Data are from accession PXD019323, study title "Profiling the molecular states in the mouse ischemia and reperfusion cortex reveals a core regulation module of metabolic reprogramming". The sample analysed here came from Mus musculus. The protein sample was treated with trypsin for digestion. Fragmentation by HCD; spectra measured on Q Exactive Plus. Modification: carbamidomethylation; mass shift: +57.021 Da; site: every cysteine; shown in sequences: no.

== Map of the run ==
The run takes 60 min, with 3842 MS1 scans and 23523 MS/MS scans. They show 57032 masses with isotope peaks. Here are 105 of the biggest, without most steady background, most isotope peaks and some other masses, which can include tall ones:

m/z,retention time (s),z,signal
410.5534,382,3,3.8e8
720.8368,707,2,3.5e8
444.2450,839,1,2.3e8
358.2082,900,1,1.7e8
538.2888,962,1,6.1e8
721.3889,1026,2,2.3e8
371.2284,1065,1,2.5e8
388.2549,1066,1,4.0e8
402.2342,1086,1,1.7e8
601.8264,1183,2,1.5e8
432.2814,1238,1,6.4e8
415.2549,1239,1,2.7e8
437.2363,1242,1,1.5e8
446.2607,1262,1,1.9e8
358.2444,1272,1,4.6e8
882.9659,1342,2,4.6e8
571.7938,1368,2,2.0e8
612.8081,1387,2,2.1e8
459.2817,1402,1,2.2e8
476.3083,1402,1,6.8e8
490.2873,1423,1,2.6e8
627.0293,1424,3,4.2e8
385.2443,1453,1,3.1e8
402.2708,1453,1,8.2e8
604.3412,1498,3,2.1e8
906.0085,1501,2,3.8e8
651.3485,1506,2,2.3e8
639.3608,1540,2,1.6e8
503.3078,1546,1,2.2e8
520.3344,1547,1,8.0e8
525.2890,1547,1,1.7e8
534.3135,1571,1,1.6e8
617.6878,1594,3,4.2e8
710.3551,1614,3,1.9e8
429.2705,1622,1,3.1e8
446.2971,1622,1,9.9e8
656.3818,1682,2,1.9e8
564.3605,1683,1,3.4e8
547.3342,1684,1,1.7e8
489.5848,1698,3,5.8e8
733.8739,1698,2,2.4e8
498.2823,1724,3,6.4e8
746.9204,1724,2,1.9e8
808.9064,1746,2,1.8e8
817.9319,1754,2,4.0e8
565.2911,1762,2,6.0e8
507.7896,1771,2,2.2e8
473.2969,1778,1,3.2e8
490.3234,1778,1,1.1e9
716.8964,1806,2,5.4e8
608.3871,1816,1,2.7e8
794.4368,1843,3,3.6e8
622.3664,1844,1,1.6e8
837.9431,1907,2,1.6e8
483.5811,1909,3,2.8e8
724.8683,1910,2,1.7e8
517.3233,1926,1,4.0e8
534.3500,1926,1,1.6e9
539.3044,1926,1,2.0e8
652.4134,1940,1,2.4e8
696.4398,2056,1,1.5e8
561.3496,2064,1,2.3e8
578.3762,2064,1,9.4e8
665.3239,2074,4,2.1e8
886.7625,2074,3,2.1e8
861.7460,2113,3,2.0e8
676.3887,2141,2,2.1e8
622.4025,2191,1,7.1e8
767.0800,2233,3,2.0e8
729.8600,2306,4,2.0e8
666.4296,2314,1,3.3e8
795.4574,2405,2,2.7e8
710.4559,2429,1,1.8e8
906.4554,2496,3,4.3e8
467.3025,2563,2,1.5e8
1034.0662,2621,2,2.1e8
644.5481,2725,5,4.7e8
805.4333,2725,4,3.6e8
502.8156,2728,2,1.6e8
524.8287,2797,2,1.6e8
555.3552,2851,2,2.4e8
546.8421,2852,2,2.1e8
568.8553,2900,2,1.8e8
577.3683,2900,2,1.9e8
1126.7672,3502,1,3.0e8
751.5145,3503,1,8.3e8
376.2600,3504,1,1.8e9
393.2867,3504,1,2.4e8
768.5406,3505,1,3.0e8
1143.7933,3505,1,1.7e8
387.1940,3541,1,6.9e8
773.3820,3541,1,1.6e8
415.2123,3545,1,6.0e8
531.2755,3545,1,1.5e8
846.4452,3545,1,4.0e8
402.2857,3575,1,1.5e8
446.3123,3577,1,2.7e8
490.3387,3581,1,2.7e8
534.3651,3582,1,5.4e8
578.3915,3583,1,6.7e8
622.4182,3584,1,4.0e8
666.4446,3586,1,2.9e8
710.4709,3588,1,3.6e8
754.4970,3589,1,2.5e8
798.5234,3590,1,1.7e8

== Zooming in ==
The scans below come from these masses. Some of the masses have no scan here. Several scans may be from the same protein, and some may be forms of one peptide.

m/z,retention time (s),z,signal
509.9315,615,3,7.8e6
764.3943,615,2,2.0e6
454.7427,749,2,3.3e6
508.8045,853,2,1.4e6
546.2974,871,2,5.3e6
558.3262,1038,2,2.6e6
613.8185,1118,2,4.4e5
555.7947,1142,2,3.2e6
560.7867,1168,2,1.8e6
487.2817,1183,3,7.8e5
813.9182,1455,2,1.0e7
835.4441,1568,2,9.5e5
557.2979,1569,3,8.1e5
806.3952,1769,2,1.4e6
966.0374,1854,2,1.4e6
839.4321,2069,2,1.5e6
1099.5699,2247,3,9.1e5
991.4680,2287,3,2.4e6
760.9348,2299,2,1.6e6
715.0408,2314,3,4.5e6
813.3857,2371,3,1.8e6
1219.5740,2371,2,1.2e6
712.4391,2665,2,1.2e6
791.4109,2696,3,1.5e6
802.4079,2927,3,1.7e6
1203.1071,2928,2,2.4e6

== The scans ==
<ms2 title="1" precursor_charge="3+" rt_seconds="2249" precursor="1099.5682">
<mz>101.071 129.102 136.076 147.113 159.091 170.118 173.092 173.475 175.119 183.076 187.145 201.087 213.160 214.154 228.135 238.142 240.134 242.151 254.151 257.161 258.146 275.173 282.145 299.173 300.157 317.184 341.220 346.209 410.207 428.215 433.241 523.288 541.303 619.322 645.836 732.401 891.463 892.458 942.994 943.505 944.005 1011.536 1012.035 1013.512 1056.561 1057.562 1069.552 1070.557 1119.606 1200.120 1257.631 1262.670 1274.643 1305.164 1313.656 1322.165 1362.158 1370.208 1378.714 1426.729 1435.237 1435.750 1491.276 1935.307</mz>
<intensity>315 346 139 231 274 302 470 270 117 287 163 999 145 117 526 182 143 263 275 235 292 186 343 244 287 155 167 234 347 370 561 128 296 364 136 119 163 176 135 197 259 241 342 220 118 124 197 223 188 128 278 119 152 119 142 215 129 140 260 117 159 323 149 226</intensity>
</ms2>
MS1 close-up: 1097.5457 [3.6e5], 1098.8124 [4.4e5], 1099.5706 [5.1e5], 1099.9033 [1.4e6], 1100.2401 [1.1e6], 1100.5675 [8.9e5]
Leading candidate: EAVQLLEDYK(+86.04)HGTLRPGVTNEQLWSAQK
Reliability: highly likely
Next best: n/a
Annotation: 147.113 is y1; 275.173 is y2; 346.209 is y3; 433.241 is y4; 619.322 is y5; 732.401 is y6; 942.994 is y17++; 1011.536 is y18++; 1200.120 is y20++; 1257.631 is y21++; 1322.165 is y22++; 1378.714 is y23++; 1435.237 is y24++; 1056.561 is y27+++; 201.087 is b2; 300.157 is b3; 428.215 is b4; 541.303 is b5; 129.102 is y1-H2O; 257.161 is y2-H2O; 258.146 is y2-NH3; 1313.656 is y22-NH3++; 1370.208 is y23-NH3++; 1426.729 is y24-NH3++; 183.076 is b2-H2O; 282.145 is b3-H2O; 410.207 is b4-H2O; 523.288 is b5-H2O; 1274.643 is b22-NH3++; 173.092 is a2; 214.154 is QL-CO internal; 228.135 is VQ internal; 242.151 is QL internal; 254.151 is PGV internal; 299.173 is AVQ internal; 341.220 is VQL internal; 101.071 is imm(Q); 136.076 is imm(Y); 159.091 is imm(W); 1012.035 is y18++ M+1; 1435.750 is y24++ M+1

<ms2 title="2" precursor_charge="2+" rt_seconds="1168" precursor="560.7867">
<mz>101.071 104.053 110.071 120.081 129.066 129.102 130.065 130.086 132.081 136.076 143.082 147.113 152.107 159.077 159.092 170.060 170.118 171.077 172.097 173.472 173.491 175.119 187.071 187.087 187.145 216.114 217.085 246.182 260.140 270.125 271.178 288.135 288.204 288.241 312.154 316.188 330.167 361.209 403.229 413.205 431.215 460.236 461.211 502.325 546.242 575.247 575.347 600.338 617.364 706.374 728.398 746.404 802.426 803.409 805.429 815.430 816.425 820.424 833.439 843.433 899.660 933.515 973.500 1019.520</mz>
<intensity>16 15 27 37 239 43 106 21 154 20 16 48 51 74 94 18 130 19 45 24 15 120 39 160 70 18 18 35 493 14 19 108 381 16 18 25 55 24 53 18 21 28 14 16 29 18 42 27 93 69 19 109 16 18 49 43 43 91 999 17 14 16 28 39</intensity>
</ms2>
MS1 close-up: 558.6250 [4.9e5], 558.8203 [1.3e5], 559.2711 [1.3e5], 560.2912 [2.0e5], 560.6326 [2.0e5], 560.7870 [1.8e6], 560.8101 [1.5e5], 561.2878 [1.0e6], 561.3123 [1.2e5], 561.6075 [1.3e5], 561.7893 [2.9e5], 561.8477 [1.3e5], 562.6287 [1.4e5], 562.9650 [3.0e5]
Leading candidate: TWSEK(+86.04)DLR
Reliability: highly likely
Next best: n/a
Annotation: 175.119 is y1; 288.204 is y2; 403.229 is y3; 617.364 is y4; 746.404 is y5; 833.439 is y6; 1019.520 is y7; 288.135 is b2; 271.178 is y2-NH3; 600.338 is y4-NH3; 728.398 is y5-H2O; 815.430 is y6-H2O; 270.125 is b2-H2O; 260.140 is a2; 217.085 is SE internal; 330.167 is K(+86.04)D internal; 413.205 is SEK(+86.04)-H2O internal; 431.215 is SEK(+86.04) internal; 546.242 is SEK(+86.04)D internal; 159.092 is imm(W)

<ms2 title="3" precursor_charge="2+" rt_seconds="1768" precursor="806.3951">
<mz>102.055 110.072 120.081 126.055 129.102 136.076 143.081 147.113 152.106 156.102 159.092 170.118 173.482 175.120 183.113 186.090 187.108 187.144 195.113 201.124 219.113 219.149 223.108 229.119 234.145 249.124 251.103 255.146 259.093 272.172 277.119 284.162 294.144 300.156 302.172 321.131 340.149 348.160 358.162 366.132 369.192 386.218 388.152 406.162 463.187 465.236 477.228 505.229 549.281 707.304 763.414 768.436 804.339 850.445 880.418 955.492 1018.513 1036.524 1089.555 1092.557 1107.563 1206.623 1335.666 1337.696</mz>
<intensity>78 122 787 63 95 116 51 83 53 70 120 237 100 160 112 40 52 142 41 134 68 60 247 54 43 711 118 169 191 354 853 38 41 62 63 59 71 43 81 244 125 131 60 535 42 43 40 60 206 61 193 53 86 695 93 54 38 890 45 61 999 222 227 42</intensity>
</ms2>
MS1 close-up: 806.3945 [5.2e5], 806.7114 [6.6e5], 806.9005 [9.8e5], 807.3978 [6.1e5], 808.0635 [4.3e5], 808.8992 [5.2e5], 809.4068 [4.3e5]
Leading candidate: FEEVAWSK(+86.04)YNPR
Reliability: highly likely
Next best: n/a
Annotation: 175.120 is y1; 272.172 is y2; 386.218 is y3; 549.281 is y4; 763.414 is y5; 850.445 is y6; 1036.524 is y7; 1107.563 is y8; 1206.623 is y9; 1335.666 is y10; 277.119 is b2; 406.162 is b3; 505.229 is b4; 255.146 is y2-NH3; 369.192 is y3-NH3; 1018.513 is y7-H2O; 1089.555 is y8-H2O; 388.152 is b3-H2O; 249.124 is a2; 201.124 is EV-CO internal; 229.119 is EV internal; 259.093 is EE internal; 284.162 is SK(+86.04)-H2O internal; 300.156 is EVA internal; 302.172 is SK(+86.04) internal; 340.149 is EEV-H2O internal; 358.162 is EEV internal; 465.236 is SK(+86.04)Y internal; 102.055 is imm(E); 120.081 is imm(F); 136.076 is imm(Y); 159.092 is imm(W)

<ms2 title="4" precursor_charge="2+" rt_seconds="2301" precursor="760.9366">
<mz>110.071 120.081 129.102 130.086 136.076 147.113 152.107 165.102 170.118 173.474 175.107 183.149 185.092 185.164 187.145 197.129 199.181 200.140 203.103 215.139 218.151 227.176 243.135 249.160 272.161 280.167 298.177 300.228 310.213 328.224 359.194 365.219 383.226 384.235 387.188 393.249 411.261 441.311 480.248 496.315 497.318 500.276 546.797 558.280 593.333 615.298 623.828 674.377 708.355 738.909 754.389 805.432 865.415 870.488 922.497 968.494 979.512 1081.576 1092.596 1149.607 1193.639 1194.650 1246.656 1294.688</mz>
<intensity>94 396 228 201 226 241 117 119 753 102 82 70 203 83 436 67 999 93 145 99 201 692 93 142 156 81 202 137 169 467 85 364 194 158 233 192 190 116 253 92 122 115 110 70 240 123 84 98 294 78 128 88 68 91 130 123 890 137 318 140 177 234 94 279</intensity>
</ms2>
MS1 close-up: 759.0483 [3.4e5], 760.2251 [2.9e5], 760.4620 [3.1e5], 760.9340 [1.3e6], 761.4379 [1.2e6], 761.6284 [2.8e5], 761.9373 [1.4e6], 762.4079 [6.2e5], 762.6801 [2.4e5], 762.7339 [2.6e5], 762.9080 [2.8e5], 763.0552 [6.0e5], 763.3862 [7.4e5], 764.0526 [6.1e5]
Leading candidate: LLTTIGK(+86.04)DLDFAK
Reliability: highly likely
Next best: n/a
Annotation: 147.113 is y1; 218.151 is y2; 365.219 is y3; 480.248 is y4; 593.333 is y5; 708.355 is y6; 922.497 is y7; 979.512 is y8; 1092.596 is y9; 546.797 is y9++; 1193.639 is y10; 1294.688 is y11; 227.176 is b2; 328.224 is b3; 129.102 is y1-H2O; 130.086 is y1-NH3; 200.140 is y2-H2O; 310.213 is b3-H2O; 411.261 is b4-H2O; 199.181 is a2; 300.228 is a3; 175.107 is TT-CO internal; 185.092 is TT-H2O internal; 187.145 is LT-CO internal; 197.129 is LT-H2O internal; 203.103 is TT internal; 215.139 is LT internal; 272.161 is GK(+86.04) internal; 387.188 is GK(+86.04)D internal; 500.276 is IGK(+86.04)D internal; 558.280 is K(+86.04)DLD internal; 120.081 is imm(F); 1194.650 is y10 M+1

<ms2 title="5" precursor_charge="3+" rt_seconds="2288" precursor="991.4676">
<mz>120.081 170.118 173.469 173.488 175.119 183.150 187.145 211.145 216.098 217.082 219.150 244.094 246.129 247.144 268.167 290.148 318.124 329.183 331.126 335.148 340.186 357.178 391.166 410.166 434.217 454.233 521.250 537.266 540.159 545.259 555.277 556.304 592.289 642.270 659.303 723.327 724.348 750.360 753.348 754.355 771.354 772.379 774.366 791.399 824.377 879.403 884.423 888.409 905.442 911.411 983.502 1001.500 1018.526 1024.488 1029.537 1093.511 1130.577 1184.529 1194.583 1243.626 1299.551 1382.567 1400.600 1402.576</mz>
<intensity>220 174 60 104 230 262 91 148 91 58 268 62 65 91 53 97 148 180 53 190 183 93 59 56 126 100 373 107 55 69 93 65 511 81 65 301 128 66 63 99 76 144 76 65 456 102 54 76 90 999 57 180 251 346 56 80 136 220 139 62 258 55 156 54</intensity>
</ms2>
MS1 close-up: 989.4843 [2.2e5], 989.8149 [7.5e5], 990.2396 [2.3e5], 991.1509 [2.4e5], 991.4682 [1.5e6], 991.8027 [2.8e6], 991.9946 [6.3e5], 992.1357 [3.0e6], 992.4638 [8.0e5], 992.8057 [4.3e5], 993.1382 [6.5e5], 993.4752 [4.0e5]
Leading candidate: FVSENK(+86.04)NLPIENTTDCLSTMASVCR
Reliability: highly likely
Next best: n/a
Annotation: 175.119 is y1; 335.148 is y2; 434.217 is y3; 521.250 is y4; 592.289 is y5; 723.327 is y6; 824.377 is y7; 911.411 is y8; 1024.488 is y9; 1184.529 is y10; 1299.551 is y11; 1400.600 is y12; 247.144 is b2; 791.399 is b6; 905.442 is b7; 1018.526 is b8; 318.124 is y2-NH3; 1382.567 is y12-H2O; 774.366 is b6-NH3; 888.409 is b7-NH3; 1001.500 is b8-NH3; 219.150 is a2; 183.150 is LP-CO internal; 211.145 is LP internal; 216.098 is NT internal; 217.082 is SE internal; 244.094 is EN internal; 329.183 is NK(+86.04) internal; 331.126 is SEN internal; 340.186 is PIE internal; 357.178 is IEN internal; 391.166 is STMA internal; 454.233 is PIEN internal; 545.259 is SENK(+86.04) internal; 555.277 is PIENT internal; 120.081 is imm(F)

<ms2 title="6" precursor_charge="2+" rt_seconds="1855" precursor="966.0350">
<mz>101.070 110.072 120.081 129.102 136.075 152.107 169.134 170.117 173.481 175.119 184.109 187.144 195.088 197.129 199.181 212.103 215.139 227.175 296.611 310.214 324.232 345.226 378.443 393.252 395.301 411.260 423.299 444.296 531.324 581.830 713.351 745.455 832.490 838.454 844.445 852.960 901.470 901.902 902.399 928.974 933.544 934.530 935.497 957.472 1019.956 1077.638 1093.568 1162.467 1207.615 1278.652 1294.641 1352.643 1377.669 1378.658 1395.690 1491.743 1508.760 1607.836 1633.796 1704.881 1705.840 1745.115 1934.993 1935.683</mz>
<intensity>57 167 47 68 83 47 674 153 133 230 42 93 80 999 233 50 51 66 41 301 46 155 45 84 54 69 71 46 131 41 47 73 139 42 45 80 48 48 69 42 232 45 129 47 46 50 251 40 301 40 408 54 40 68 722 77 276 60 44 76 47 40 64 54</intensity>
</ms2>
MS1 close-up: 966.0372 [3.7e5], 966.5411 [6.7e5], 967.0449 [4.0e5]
Leading candidate: LIPVITSNCTSK(+86.04)SVAVR
Reliability: highly likely
Next best: n/a
Annotation: 175.119 is y1; 345.226 is y3; 444.296 is y4; 531.324 is y5; 745.455 is y6; 832.490 is y7; 933.544 is y8; 1093.568 is y9; 1207.615 is y10; 1294.641 is y11; 1395.690 is y12; 1508.760 is y13; 1607.836 is y14; 1704.881 is y15; 852.960 is y15++; 227.175 is b2; 324.232 is b3; 423.299 is b4; 1377.669 is y12-H2O; 1378.658 is y12-NH3; 1491.743 is y13-NH3; 844.445 is y15-NH3++; 199.181 is a2; 395.301 is a4; 169.134 is PV-CO internal; 187.144 is IT-CO internal; 197.129 is PV internal; 215.139 is IT internal; 310.214 is IPV internal; 411.260 is PVIT internal

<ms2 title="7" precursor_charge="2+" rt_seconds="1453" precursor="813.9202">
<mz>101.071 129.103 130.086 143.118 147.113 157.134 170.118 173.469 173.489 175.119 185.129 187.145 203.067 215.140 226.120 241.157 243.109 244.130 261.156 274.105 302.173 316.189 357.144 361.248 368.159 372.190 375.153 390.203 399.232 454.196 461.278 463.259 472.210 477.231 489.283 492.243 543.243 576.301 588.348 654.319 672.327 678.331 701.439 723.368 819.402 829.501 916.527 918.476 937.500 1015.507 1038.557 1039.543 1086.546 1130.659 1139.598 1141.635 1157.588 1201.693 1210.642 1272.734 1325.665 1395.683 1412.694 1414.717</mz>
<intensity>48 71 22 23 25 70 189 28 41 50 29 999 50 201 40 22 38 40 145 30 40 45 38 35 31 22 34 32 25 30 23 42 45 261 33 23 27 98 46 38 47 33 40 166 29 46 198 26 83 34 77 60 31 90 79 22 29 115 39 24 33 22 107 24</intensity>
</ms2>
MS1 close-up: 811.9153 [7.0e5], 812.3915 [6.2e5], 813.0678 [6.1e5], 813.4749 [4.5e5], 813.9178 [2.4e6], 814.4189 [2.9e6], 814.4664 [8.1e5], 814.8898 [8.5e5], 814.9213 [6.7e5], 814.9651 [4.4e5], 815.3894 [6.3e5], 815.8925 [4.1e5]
Leading candidate: TLSDATTK(+86.04)FVSENK
Reliability: highly likely
Next best: n/a
Annotation: 147.113 is y1; 261.156 is y2; 390.203 is y3; 477.231 is y4; 576.301 is y5; 723.368 is y6; 937.500 is y7; 1038.557 is y8; 1139.598 is y9; 1210.642 is y10; 1325.665 is y11; 1412.694 is y12; 215.140 is b2; 302.173 is b3; 129.103 is y1-H2O; 130.086 is y1-NH3; 244.130 is y2-NH3; 372.190 is y3-H2O; 1395.683 is y12-NH3; 672.327 is b7-H2O; 187.145 is a2; 203.067 is SD internal; 274.105 is SDA internal; 316.189 is TK(+86.04) internal; 375.153 is SDAT internal; 461.278 is K(+86.04)FV internal; 463.259 is TK(+86.04)F internal

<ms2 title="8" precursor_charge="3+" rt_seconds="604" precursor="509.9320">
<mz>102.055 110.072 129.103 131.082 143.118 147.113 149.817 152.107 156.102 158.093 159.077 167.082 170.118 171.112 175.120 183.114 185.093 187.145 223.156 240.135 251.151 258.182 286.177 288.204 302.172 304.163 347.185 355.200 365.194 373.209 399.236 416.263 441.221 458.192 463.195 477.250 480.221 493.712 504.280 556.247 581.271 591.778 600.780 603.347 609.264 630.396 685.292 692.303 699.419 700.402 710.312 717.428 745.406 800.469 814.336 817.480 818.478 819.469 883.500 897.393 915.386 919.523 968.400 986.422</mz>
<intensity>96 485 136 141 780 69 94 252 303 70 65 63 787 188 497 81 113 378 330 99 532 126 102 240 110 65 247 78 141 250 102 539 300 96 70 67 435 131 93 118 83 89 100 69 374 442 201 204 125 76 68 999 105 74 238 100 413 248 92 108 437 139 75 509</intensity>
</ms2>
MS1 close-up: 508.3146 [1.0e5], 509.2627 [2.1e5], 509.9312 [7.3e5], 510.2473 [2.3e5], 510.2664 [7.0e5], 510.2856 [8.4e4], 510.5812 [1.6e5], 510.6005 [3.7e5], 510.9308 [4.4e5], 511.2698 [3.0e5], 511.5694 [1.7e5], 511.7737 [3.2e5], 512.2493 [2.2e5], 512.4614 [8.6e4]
Leading candidate: HLNDETTSK(+86.04)QIR
Reliability: highly likely
Next best: n/a
Annotation: 175.120 is y1; 288.204 is y2; 416.263 is y3; 630.396 is y4; 717.428 is y5; 818.478 is y6; 919.523 is y7; 251.151 is b2; 365.194 is b3; 480.221 is b4; 609.264 is b5; 710.312 is b6; 158.093 is y1-NH3; 399.236 is y3-NH3; 699.419 is y5-H2O; 700.402 is y5-NH3; 800.469 is y6-H2O; 347.185 is b3-H2O; 463.195 is b4-NH3; 692.303 is b6-H2O; 223.156 is a2; 581.271 is a5; 302.172 is SK(+86.04) internal; 102.055 is imm(E); 110.072 is imm(H)

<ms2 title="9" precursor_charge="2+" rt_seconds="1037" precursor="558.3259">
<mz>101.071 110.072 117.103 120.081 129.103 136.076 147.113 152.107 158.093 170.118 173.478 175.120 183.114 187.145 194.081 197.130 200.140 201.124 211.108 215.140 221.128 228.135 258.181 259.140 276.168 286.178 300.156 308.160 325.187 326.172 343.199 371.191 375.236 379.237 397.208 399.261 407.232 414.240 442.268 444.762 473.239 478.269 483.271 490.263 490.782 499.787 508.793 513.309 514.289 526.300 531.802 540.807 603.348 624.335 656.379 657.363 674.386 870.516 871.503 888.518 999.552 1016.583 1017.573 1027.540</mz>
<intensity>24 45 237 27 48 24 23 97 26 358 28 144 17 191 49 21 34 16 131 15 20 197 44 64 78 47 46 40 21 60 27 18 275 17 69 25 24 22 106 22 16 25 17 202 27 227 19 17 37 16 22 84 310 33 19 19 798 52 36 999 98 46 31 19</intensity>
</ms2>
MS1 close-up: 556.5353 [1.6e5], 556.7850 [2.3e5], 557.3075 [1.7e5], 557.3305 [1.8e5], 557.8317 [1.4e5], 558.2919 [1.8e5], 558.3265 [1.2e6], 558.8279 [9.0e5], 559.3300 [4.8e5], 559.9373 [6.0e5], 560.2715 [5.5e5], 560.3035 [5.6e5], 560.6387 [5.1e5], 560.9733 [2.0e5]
Leading candidate: VQK(+86.04)ALDVTR
Reliability: highly likely
Next best: n/a
Annotation: 175.120 is y1; 276.168 is y2; 375.236 is y3; 490.263 is y4; 603.348 is y5; 674.386 is y6; 888.518 is y7; 444.762 is y7++; 1016.583 is y8; 508.793 is y8++; 228.135 is b2; 442.268 is b3; 513.309 is b4; 158.093 is y1-NH3; 259.140 is y2-NH3; 473.239 is y4-NH3; 656.379 is y6-H2O; 657.363 is y6-NH3; 999.552 is y8-NH3; 499.787 is y8-H2O++; 211.108 is b2-NH3; 200.140 is a2; 183.114 is VT-H2O internal; 201.124 is VT internal; 258.181 is K(+86.04)A-CO internal; 286.178 is K(+86.04)A internal; 300.156 is ALD internal; 343.199 is QK(+86.04) internal; 399.261 is K(+86.04)AL internal; 514.289 is K(+86.04)ALD internal; 101.071 is imm(Q)

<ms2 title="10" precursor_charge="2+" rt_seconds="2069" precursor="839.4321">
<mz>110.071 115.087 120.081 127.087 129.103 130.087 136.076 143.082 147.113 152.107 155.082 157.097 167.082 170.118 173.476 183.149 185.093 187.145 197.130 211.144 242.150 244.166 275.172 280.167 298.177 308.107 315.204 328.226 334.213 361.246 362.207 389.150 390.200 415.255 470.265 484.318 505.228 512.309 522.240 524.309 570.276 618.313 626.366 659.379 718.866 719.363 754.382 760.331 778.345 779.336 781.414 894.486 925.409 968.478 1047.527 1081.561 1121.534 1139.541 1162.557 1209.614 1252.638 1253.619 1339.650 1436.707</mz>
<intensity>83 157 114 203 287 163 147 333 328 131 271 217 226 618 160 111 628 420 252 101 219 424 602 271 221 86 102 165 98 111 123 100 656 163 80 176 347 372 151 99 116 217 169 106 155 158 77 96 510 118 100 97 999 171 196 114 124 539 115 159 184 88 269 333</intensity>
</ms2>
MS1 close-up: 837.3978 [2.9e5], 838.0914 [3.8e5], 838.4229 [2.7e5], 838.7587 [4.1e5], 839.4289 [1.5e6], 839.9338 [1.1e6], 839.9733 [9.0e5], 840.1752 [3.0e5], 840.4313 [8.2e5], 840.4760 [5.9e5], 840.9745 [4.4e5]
Leading candidate: GPLSENWIQEYK(+86.04)K
Reliability: about even
Next best: n/a
Annotation: 147.113 is y1; 361.246 is y2; 524.309 is y3; 781.414 is y5; 894.486 is y6; 155.082 is b2; 129.103 is y1-H2O; 130.087 is y1-NH3; 127.087 is a2; 136.076 is imm(Y)

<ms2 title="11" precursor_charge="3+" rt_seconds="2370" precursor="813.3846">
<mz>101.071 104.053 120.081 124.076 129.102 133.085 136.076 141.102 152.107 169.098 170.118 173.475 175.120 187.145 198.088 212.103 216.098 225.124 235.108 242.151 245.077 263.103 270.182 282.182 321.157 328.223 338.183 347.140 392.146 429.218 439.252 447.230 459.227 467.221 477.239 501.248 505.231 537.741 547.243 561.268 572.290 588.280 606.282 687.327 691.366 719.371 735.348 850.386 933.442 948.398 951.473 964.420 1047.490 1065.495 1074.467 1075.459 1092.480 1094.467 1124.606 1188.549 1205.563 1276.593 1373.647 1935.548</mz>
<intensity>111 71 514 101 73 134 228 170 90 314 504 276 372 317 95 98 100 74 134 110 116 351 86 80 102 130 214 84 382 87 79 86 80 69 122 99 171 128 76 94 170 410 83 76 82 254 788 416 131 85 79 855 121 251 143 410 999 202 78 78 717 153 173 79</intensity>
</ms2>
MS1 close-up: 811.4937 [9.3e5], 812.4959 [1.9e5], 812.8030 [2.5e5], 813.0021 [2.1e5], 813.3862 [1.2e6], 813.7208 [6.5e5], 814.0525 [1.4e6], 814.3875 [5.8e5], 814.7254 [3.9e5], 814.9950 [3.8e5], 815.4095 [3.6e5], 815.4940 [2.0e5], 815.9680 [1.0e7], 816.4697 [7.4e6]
Leading candidate: FDELK(+86.04)MTNPAIQNDFSYYR
Reliability: highly likely
Next best: n/a
Annotation: 175.120 is y1; 338.183 is y2; 501.248 is y3; 588.280 is y4; 735.348 is y5; 964.420 is y7; 1092.480 is y8; 1205.563 is y9; 1276.593 is y10; 1373.647 is y11; 687.327 is y11++; 263.103 is b2; 392.146 is b3; 505.231 is b4; 719.371 is b5; 1065.495 is b8; 321.157 is y2-NH3; 1074.467 is y8-H2O; 1075.459 is y8-NH3; 537.741 is y8-H2O++; 1188.549 is y9-NH3; 933.442 is b7-H2O; 467.221 is b7-H2O++; 1047.490 is b8-H2O; 235.108 is a2; 477.239 is a4; 691.366 is a5; 141.102 is PA-CO internal; 169.098 is PA internal; 198.088 is TN-H2O internal; 212.103 is NP internal; 216.098 is TN internal; 242.151 is IQ internal; 245.077 is DE internal; 282.182 is PAI internal; 328.223 is LK(+86.04) internal; 347.140 is MTN internal; 429.218 is K(+86.04)MT-H2O internal; 447.230 is K(+86.04)MT internal; 561.268 is K(+86.04)MTN internal; 101.071 is imm(Q); 104.053 is imm(M); 120.081 is imm(F); 136.076 is imm(Y)

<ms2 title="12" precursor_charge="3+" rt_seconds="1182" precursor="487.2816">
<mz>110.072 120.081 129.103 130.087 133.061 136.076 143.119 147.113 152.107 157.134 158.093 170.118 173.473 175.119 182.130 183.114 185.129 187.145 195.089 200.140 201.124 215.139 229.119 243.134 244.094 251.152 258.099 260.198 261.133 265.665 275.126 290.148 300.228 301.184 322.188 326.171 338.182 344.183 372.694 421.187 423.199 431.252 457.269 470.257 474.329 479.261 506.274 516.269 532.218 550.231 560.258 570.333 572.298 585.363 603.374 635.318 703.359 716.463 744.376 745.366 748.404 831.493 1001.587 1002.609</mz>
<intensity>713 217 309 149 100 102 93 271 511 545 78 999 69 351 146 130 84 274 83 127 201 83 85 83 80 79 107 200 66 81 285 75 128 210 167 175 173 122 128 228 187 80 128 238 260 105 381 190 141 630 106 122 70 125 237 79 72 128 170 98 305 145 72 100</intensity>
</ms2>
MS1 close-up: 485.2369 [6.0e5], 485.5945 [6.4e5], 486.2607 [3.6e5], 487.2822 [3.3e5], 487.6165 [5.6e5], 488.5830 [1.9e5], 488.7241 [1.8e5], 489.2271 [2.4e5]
Leading candidate: ALHHGIDLEK(+86.04)IK
Reliability: highly likely
Next best: n/a
Annotation: 147.113 is y1; 260.198 is y2; 474.329 is y3; 603.374 is y4; 716.463 is y5; 831.493 is y6; 1001.587 is y8; 185.129 is b2; 322.188 is b3; 516.269 is b5; 744.376 is b7; 372.694 is b7++; 129.103 is y1-H2O; 130.087 is y1-NH3; 585.363 is y4-H2O; 157.134 is a2; 423.199 is HGID internal; 457.269 is LEK(+86.04) internal; 572.298 is DLEK(+86.04) internal; 110.072 is imm(H)

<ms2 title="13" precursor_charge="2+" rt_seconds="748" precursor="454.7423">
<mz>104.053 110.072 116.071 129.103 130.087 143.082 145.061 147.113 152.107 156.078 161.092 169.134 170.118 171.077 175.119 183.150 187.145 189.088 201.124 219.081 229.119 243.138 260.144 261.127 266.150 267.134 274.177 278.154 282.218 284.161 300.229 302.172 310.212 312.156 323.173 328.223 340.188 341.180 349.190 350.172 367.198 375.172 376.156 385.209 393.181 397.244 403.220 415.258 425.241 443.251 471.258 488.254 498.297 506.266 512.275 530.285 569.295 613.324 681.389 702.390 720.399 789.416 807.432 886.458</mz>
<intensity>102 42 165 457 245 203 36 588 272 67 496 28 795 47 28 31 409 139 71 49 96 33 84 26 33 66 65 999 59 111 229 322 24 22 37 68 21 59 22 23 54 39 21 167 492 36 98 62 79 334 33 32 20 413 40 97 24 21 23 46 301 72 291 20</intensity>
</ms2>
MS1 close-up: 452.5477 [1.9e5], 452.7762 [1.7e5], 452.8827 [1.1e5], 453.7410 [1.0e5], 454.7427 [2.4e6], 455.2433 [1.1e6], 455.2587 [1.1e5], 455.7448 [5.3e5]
Leading candidate: TSK(+86.04)IDMK
Reliability: highly likely
Next best: n/a
Annotation: 147.113 is y1; 278.154 is y2; 393.181 is y3; 506.266 is y4; 720.399 is y5; 807.432 is y6; 189.088 is b2; 403.220 is b3; 129.103 is y1-H2O; 130.087 is y1-NH3; 260.144 is y2-H2O; 261.127 is y2-NH3; 375.172 is y3-H2O; 376.156 is y3-NH3; 488.254 is y4-H2O; 702.390 is y5-H2O; 789.416 is y6-H2O; 171.077 is b2-H2O; 385.209 is b3-H2O; 498.297 is b4-H2O; 613.324 is b5-H2O; 161.092 is a2; 201.124 is ID-CO internal; 229.119 is ID internal; 274.177 is SK(+86.04)-CO internal; 284.161 is SK(+86.04)-H2O internal; 300.229 is K(+86.04)I-CO internal; 302.172 is SK(+86.04) internal; 328.223 is K(+86.04)I internal; 397.244 is SK(+86.04)I-H2O internal; 415.258 is SK(+86.04)I internal; 443.251 is K(+86.04)ID internal; 530.285 is SK(+86.04)ID internal; 104.053 is imm(M)

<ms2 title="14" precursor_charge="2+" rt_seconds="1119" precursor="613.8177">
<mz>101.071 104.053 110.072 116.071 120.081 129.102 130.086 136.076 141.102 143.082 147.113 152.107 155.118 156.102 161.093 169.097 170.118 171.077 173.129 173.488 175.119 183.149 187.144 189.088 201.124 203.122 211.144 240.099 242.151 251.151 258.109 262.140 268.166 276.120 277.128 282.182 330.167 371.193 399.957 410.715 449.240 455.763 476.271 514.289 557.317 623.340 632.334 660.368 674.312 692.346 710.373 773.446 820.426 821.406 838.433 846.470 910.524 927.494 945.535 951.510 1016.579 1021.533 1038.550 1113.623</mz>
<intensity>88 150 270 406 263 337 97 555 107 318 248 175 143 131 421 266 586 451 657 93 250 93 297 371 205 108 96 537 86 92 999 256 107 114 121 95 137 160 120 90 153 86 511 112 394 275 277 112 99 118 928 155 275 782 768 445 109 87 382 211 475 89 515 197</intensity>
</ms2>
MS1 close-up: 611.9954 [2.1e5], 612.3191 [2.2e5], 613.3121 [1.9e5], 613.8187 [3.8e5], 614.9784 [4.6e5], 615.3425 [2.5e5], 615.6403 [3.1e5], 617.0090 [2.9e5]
Leading candidate: STSIQSFK(+86.04)DK
Reliability: highly likely
Next best: n/a
Annotation: 147.113 is y1; 262.140 is y2; 476.271 is y3; 623.340 is y4; 710.373 is y5; 838.433 is y6; 951.510 is y7; 1038.550 is y8; 189.088 is b2; 276.120 is b3; 129.102 is y1-H2O; 130.086 is y1-NH3; 820.426 is y6-H2O; 821.406 is y6-NH3; 410.715 is y6-H2O++; 171.077 is b2-H2O; 258.109 is b3-H2O; 371.193 is b4-H2O; 161.093 is a2; 173.129 is SI-CO internal; 201.124 is SI internal; 242.151 is IQ internal; 330.167 is K(+86.04)D internal; 449.240 is SFK(+86.04) internal; 101.071 is imm(Q); 120.081 is imm(F)

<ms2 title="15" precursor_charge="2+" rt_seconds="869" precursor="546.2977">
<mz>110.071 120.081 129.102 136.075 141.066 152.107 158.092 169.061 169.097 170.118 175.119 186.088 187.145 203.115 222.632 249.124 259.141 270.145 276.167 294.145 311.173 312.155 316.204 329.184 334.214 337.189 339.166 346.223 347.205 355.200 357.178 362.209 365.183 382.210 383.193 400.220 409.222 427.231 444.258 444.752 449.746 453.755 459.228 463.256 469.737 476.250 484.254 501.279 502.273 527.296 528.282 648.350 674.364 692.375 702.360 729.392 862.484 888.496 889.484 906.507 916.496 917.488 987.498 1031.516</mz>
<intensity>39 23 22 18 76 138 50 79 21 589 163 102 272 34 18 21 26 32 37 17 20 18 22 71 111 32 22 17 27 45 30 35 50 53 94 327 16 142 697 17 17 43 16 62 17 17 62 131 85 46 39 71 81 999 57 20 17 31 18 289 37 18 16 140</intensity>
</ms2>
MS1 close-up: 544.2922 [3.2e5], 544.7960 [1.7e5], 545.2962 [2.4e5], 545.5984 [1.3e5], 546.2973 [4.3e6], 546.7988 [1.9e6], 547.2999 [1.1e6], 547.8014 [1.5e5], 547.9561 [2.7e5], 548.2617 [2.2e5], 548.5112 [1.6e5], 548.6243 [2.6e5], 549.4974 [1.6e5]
Leading candidate: ANK(+86.04)FTPATR
Reliability: highly likely
Next best: n/a
Annotation: 175.119 is y1; 276.167 is y2; 347.205 is y3; 444.258 is y4; 222.632 is y4++; 692.375 is y6; 906.507 is y7; 453.755 is y7++; 186.088 is b2; 400.220 is b3; 259.141 is y2-NH3; 427.231 is y4-NH3; 527.296 is y5-H2O; 528.282 is y5-NH3; 674.364 is y6-H2O; 888.496 is y7-H2O; 889.484 is y7-NH3; 444.752 is y7-H2O++; 169.061 is b2-NH3; 382.210 is b3-H2O; 383.193 is b3-NH3; 158.092 is a2; 169.097 is PA internal; 249.124 is FT internal; 270.145 is TPA internal; 329.184 is NK(+86.04) internal; 334.214 is K(+86.04)F-CO internal; 362.209 is K(+86.04)F internal; 463.256 is K(+86.04)FT internal; 476.250 is NK(+86.04)F internal; 120.081 is imm(F)

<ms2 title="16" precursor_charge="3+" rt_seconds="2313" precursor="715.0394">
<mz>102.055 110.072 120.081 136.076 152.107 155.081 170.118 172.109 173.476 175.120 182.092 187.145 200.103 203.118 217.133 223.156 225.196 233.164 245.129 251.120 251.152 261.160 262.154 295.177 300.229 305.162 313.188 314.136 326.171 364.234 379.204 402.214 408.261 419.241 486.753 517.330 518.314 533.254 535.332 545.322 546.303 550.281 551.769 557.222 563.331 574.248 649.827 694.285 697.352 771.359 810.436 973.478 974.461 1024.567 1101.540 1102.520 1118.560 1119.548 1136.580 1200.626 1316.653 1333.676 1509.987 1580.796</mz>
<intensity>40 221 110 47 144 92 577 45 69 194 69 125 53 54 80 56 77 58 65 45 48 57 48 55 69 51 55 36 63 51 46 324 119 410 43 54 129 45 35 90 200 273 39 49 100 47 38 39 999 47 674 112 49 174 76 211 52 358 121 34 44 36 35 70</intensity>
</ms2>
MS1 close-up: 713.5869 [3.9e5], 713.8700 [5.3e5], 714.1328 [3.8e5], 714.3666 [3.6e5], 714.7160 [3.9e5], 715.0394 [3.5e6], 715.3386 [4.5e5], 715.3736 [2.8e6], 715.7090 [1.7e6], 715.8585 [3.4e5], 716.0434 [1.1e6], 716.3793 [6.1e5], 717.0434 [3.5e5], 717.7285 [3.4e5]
Leading candidate: QAILHPDTNEK(+86.04)IFMPFR
Reliability: highly likely
Next best: n/a
Annotation: 175.120 is y1; 419.241 is y3; 550.281 is y4; 697.352 is y5; 810.436 is y6; 1024.567 is y7; 200.103 is b2; 313.188 is b3; 563.331 is b5; 1119.548 is b10; 1333.676 is b11; 305.162 is y2-NH3; 402.214 is y3-NH3; 533.254 is y4-NH3; 1136.580 is y8-NH3; 182.092 is b2-H2O; 295.177 is b3-H2O; 408.261 is b4-H2O; 545.322 is b5-H2O; 546.303 is b5-NH3; 379.204 is b7-H2O++; 973.478 is b9-NH3; 486.753 is b9-H2O++; 1101.540 is b10-H2O; 1102.520 is b10-NH3; 1316.653 is b11-NH3; 172.109 is a2; 217.133 is PF-CO internal; 223.156 is LH-CO internal; 233.164 is IF-CO internal; 245.129 is PF internal; 251.152 is LH internal; 261.160 is IF internal; 314.136 is PDT internal; 364.234 is ILH internal; 557.222 is PDTNE internal; 771.359 is PDTNEK(+86.04) internal; 102.055 is imm(E); 110.072 is imm(H); 120.081 is imm(F)

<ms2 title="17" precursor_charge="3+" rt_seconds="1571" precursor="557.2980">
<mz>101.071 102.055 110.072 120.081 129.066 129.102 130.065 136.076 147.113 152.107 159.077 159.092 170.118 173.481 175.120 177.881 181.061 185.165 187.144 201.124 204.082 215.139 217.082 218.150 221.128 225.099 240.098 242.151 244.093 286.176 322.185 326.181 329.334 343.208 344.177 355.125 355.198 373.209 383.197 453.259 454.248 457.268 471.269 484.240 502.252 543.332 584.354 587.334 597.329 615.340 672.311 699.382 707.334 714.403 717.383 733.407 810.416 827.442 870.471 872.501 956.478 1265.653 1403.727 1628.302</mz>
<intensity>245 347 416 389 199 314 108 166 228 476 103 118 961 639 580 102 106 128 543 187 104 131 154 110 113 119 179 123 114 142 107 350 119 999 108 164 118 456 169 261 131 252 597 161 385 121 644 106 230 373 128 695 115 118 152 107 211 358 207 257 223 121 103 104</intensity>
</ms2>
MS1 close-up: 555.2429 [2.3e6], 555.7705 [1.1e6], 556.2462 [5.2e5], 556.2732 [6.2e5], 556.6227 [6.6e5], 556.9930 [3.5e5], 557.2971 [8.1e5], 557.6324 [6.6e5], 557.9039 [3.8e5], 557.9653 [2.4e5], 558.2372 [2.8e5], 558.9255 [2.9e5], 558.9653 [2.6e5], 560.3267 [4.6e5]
Leading candidate: SAK(+86.04)ELVEQDIQPAR
Reliability: highly likely
Next best: n/a
Annotation: 175.120 is y1; 343.208 is y3; 471.269 is y4; 584.354 is y5; 699.382 is y6; 827.442 is y7; 956.478 is y8; 159.077 is b2; 373.209 is b3; 502.252 is b4; 615.340 is b5; 714.403 is b6; 326.181 is y3-NH3; 453.259 is y4-H2O; 454.248 is y4-NH3; 810.416 is y7-NH3; 355.198 is b3-H2O; 484.240 is b4-H2O; 597.329 is b5-H2O; 242.151 is IQ internal; 244.093 is QD internal; 286.176 is AK(+86.04) internal; 457.268 is K(+86.04)EL internal; 101.071 is imm(Q); 102.055 is imm(E)

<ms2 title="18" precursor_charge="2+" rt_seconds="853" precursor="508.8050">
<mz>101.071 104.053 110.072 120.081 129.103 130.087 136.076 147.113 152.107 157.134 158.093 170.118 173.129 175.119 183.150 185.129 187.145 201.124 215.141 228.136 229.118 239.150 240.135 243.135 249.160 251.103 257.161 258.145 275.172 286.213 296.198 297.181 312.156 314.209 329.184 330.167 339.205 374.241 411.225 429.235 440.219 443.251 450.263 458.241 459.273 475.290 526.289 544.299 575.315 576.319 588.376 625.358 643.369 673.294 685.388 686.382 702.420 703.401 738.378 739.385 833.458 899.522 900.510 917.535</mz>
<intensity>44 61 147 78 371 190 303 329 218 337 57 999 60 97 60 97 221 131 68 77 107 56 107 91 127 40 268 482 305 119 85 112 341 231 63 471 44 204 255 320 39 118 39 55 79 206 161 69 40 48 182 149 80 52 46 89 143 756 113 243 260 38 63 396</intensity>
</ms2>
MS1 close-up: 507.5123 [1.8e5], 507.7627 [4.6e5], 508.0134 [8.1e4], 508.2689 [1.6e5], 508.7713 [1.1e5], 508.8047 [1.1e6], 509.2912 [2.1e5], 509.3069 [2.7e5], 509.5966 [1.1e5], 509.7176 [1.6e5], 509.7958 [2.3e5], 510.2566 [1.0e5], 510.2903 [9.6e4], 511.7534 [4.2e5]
Leading candidate: VK(+86.04)DLTVQK
Reliability: highly likely
Next best: n/a
Annotation: 147.113 is y1; 275.172 is y2; 374.241 is y3; 475.290 is y4; 588.376 is y5; 703.401 is y6; 917.535 is y7; 459.273 is y7++; 314.209 is b2; 429.235 is b3; 643.369 is b5; 129.103 is y1-H2O; 130.087 is y1-NH3; 257.161 is y2-H2O; 258.145 is y2-NH3; 685.388 is y6-H2O; 899.522 is y7-H2O; 900.510 is y7-NH3; 450.263 is y7-H2O++; 296.198 is b2-H2O; 297.181 is b2-NH3; 411.225 is b3-H2O; 625.358 is b5-H2O; 286.213 is a2; 173.129 is TV-CO internal; 187.145 is LT-CO internal; 201.124 is TV internal; 215.141 is LT internal; 228.136 is VQ internal; 229.118 is DL internal; 329.184 is TVQ internal; 330.167 is K(+86.04)D internal; 443.251 is K(+86.04)DL internal; 544.299 is K(+86.04)DLT internal; 101.071 is imm(Q)

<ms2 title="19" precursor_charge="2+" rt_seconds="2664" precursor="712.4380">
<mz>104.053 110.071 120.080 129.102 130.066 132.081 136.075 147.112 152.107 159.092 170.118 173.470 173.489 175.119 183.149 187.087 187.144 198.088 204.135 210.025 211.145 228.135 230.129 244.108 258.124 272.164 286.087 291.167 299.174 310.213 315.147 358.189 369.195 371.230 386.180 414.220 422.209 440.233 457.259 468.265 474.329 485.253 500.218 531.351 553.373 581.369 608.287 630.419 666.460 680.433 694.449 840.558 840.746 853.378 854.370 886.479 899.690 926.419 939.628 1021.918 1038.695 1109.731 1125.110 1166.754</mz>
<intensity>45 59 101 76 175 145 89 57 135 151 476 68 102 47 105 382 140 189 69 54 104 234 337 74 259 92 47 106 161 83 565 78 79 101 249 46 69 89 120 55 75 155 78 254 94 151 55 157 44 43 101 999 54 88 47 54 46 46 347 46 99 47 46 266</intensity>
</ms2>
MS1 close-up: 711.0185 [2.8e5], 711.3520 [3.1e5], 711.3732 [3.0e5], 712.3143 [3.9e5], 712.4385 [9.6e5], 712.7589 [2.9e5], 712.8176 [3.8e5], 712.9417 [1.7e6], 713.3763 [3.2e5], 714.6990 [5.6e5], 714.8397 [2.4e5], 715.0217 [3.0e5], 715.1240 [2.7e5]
Leading candidate: AWGAVVPLVGK(+86.04)LK
Reliability: highly likely
Next best: n/a
Annotation: 147.112 is y1; 474.329 is y3; 531.351 is y4; 630.419 is y5; 840.558 is y7; 939.628 is y8; 1038.695 is y9; 1109.731 is y10; 1166.754 is y11; 258.124 is b2; 315.147 is b3; 386.180 is b4; 485.253 is b5; 129.102 is y1-H2O; 230.129 is a2; 358.189 is a4; 457.259 is a5; 183.149 is PL-CO internal; 211.145 is PL internal; 228.135 is GAV internal; 244.108 is WG internal; 272.164 is GK(+86.04) internal; 310.213 is VPL internal; 371.230 is VGK(+86.04) internal; 581.369 is PLVGK(+86.04) internal; 694.449 is PLVGK(+86.04)L internal; 159.092 is imm(W)

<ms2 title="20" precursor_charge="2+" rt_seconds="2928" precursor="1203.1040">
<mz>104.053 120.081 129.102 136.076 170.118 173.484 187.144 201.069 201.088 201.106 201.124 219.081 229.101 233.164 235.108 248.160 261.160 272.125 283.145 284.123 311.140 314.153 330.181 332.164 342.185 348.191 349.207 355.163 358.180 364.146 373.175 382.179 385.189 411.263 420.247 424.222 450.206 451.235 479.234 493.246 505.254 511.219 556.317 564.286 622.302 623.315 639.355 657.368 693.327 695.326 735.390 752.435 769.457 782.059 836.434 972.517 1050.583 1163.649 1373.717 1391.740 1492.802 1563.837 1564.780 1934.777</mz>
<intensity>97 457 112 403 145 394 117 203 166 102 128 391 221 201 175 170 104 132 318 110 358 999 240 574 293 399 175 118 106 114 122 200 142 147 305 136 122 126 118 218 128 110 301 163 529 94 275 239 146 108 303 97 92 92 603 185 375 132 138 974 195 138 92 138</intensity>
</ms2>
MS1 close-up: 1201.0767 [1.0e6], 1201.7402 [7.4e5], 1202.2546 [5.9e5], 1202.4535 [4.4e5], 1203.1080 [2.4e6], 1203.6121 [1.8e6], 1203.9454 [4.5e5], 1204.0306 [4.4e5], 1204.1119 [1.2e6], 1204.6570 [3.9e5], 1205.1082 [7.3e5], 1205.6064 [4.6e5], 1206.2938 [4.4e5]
Leading candidate: MSLFYAEATPMLK(+86.04)TLSDATTK
Reliability: highly likely
Next best: n/a
Annotation: 248.160 is y2; 349.207 is y3; 420.247 is y4; 622.302 is y6; 735.390 is y7; 836.434 is y8; 1050.583 is y9; 1163.649 is y10; 1391.740 is y12; 1492.802 is y13; 1563.837 is y14; 219.081 is b2; 332.164 is b3; 479.234 is b4; 129.102 is y1-H2O; 1373.717 is y12-H2O; 201.069 is b2-H2O; 314.153 is b3-H2O; 695.326 is b6-H2O; 451.235 is a4; 201.088 is AE internal; 201.106 is PM-CO internal; 201.124 is SL internal; 229.101 is PM internal; 233.164 is LF-CO internal; 235.108 is YA internal; 261.160 is LF internal; 272.125 is AEA internal; 283.145 is FY-CO internal; 311.140 is FY internal; 330.181 is SLF-H2O internal; 342.185 is PML internal; 348.191 is SLF internal; 373.175 is AEAT internal; 382.179 is FYA internal; 424.222 is LFY internal; 511.219 is FYAE internal; 556.317 is PMLK(+86.04) internal; 657.368 is PMLK(+86.04)T internal; 104.053 is imm(M); 120.081 is imm(F); 136.076 is imm(Y)

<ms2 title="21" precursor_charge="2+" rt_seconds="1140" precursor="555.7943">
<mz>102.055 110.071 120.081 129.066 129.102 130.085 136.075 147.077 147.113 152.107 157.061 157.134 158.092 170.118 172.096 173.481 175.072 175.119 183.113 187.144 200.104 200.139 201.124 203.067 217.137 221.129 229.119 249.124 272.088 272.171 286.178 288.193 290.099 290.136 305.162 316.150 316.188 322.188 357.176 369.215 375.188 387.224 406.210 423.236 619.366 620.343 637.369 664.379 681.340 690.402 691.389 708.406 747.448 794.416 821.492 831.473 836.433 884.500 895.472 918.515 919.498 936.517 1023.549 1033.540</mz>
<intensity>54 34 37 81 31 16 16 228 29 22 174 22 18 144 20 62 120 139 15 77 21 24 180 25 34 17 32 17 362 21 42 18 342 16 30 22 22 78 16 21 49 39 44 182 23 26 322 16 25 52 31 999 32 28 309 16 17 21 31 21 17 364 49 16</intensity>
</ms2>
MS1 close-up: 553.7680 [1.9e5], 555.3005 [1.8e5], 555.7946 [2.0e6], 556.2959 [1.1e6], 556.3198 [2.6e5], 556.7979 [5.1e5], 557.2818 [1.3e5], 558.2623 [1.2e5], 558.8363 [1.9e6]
Leading candidate: SSDIAK(+86.04)TFR
Reliability: highly likely
Next best: n/a
Annotation: 175.119 is y1; 322.188 is y2; 423.236 is y3; 637.369 is y4; 708.406 is y5; 821.492 is y6; 936.517 is y7; 1023.549 is y8; 175.072 is b2; 290.099 is b3; 158.092 is y1-NH3; 305.162 is y2-NH3; 406.210 is y3-NH3; 620.343 is y4-NH3; 690.402 is y5-H2O; 918.515 is y7-H2O; 919.498 is y7-NH3; 157.061 is b2-H2O; 272.088 is b3-H2O; 147.077 is a2; 201.124 is DI-CO internal; 203.067 is SD internal; 221.129 is TF-CO internal; 229.119 is DI internal; 249.124 is TF internal; 286.178 is AK(+86.04) internal; 288.193 is K(+86.04)T-CO internal; 316.150 is SDI internal; 316.188 is K(+86.04)T internal; 369.215 is AK(+86.04)T-H2O internal; 387.224 is AK(+86.04)T internal; 120.081 is imm(F)

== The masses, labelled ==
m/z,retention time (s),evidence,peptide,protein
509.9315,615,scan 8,HLNDETTSK(+86.04)QIR,Cyrib
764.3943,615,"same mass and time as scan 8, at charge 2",HLNDETTSK(+86.04)QIR,Cyrib
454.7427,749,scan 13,TSK(+86.04)IDMK,Cyrib (or a close relative)
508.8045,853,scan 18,VK(+86.04)DLTVQK,Dars1
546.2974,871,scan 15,ANK(+86.04)FTPATR,Sfxn5
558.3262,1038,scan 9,VQK(+86.04)ALDVTR,Clasp1
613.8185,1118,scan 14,STSIQSFK(+86.04)DK,Pls3
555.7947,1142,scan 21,SSDIAK(+86.04)TFR,Pls3
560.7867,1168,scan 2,TWSEK(+86.04)DLR,Celf1
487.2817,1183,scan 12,ALHHGIDLEK(+86.04)IK,Dars1
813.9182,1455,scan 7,TLSDATTK(+86.04)FVSENK,Cyrib
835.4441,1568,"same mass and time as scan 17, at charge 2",SAK(+86.04)ELVEQDIQPAR,Nlgn3
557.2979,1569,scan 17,SAK(+86.04)ELVEQDIQPAR,Nlgn3
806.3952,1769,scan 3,FEEVAWSK(+86.04)YNPR,Nlgn3
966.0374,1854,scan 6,LIPVITSNCTSK(+86.04)SVAVR,Clasp1
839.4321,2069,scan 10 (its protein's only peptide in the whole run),GPLSENWIQEYK(+86.04)K (only a guess),"Pitpnm2, if the peptide is right (rests on one peptide)"
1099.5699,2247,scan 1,EAVQLLEDYK(+86.04)HGTLRPGVTNEQLWSAQK,Sfxn5
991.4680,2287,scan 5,FVSENK(+86.04)NLPIENTTDCLSTMASVCR,Cyrib
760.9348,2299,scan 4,LLTTIGK(+86.04)DLDFAK,Eif4g1
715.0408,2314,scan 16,QAILHPDTNEK(+86.04)IFMPFR,Sfxn5
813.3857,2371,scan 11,FDELK(+86.04)MTNPAIQNDFSYYR,Cyrib
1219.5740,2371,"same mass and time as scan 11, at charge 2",FDELK(+86.04)MTNPAIQNDFSYYR,Cyrib
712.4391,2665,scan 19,AWGAVVPLVGK(+86.04)LK,Cyrib
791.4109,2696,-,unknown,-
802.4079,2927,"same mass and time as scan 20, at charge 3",MSLFYAEATPMLK(+86.04)TLSDATTK,Cyrib
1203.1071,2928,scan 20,MSLFYAEATPMLK(+86.04)TLSDATTK,Cyrib

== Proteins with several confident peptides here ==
- Scans 1, 15 and 16: 3 peptides of Sideroflexin-5 (Sfxn5, Q925N0). These scans cover residues 64-91, 94-110 and 190-198 of its 342 residues.
- Scans 3 and 17: 2 peptides of Neuroligin-3 (Nlgn3, Q8BYM5). These scans cover residues 333-346 and 565-576 of its 825 residues.
- Scans 5, 7, 8, 11, 13, 19 and 20: 7 peptides of CYFIP-related Rac1 interactor B (Cyrib, Q921M7). These scans cover residues 79-91, 142-160, 187-232, 276-282 and 309-320 of its 324 residues. 1 of the peptides could also come from a close relative.
- Scans 6 and 9: 2 peptides of CLIP-associating protein 1 (Clasp1, Q80TV8). These scans cover residues 445-461 and 956-964 of its 1535 residues.
- Scans 12 and 18: 2 peptides of Aspartate--tRNA ligase, cytoplasmic (Dars1, Q922B2). These scans cover residues 48-55 and 442-453 of its 501 residues.
- Scans 14 and 21: 2 peptides of Plastin-3 (Pls3, Q99K51). These scans cover residues 86-94 and 538-547 of its 630 residues.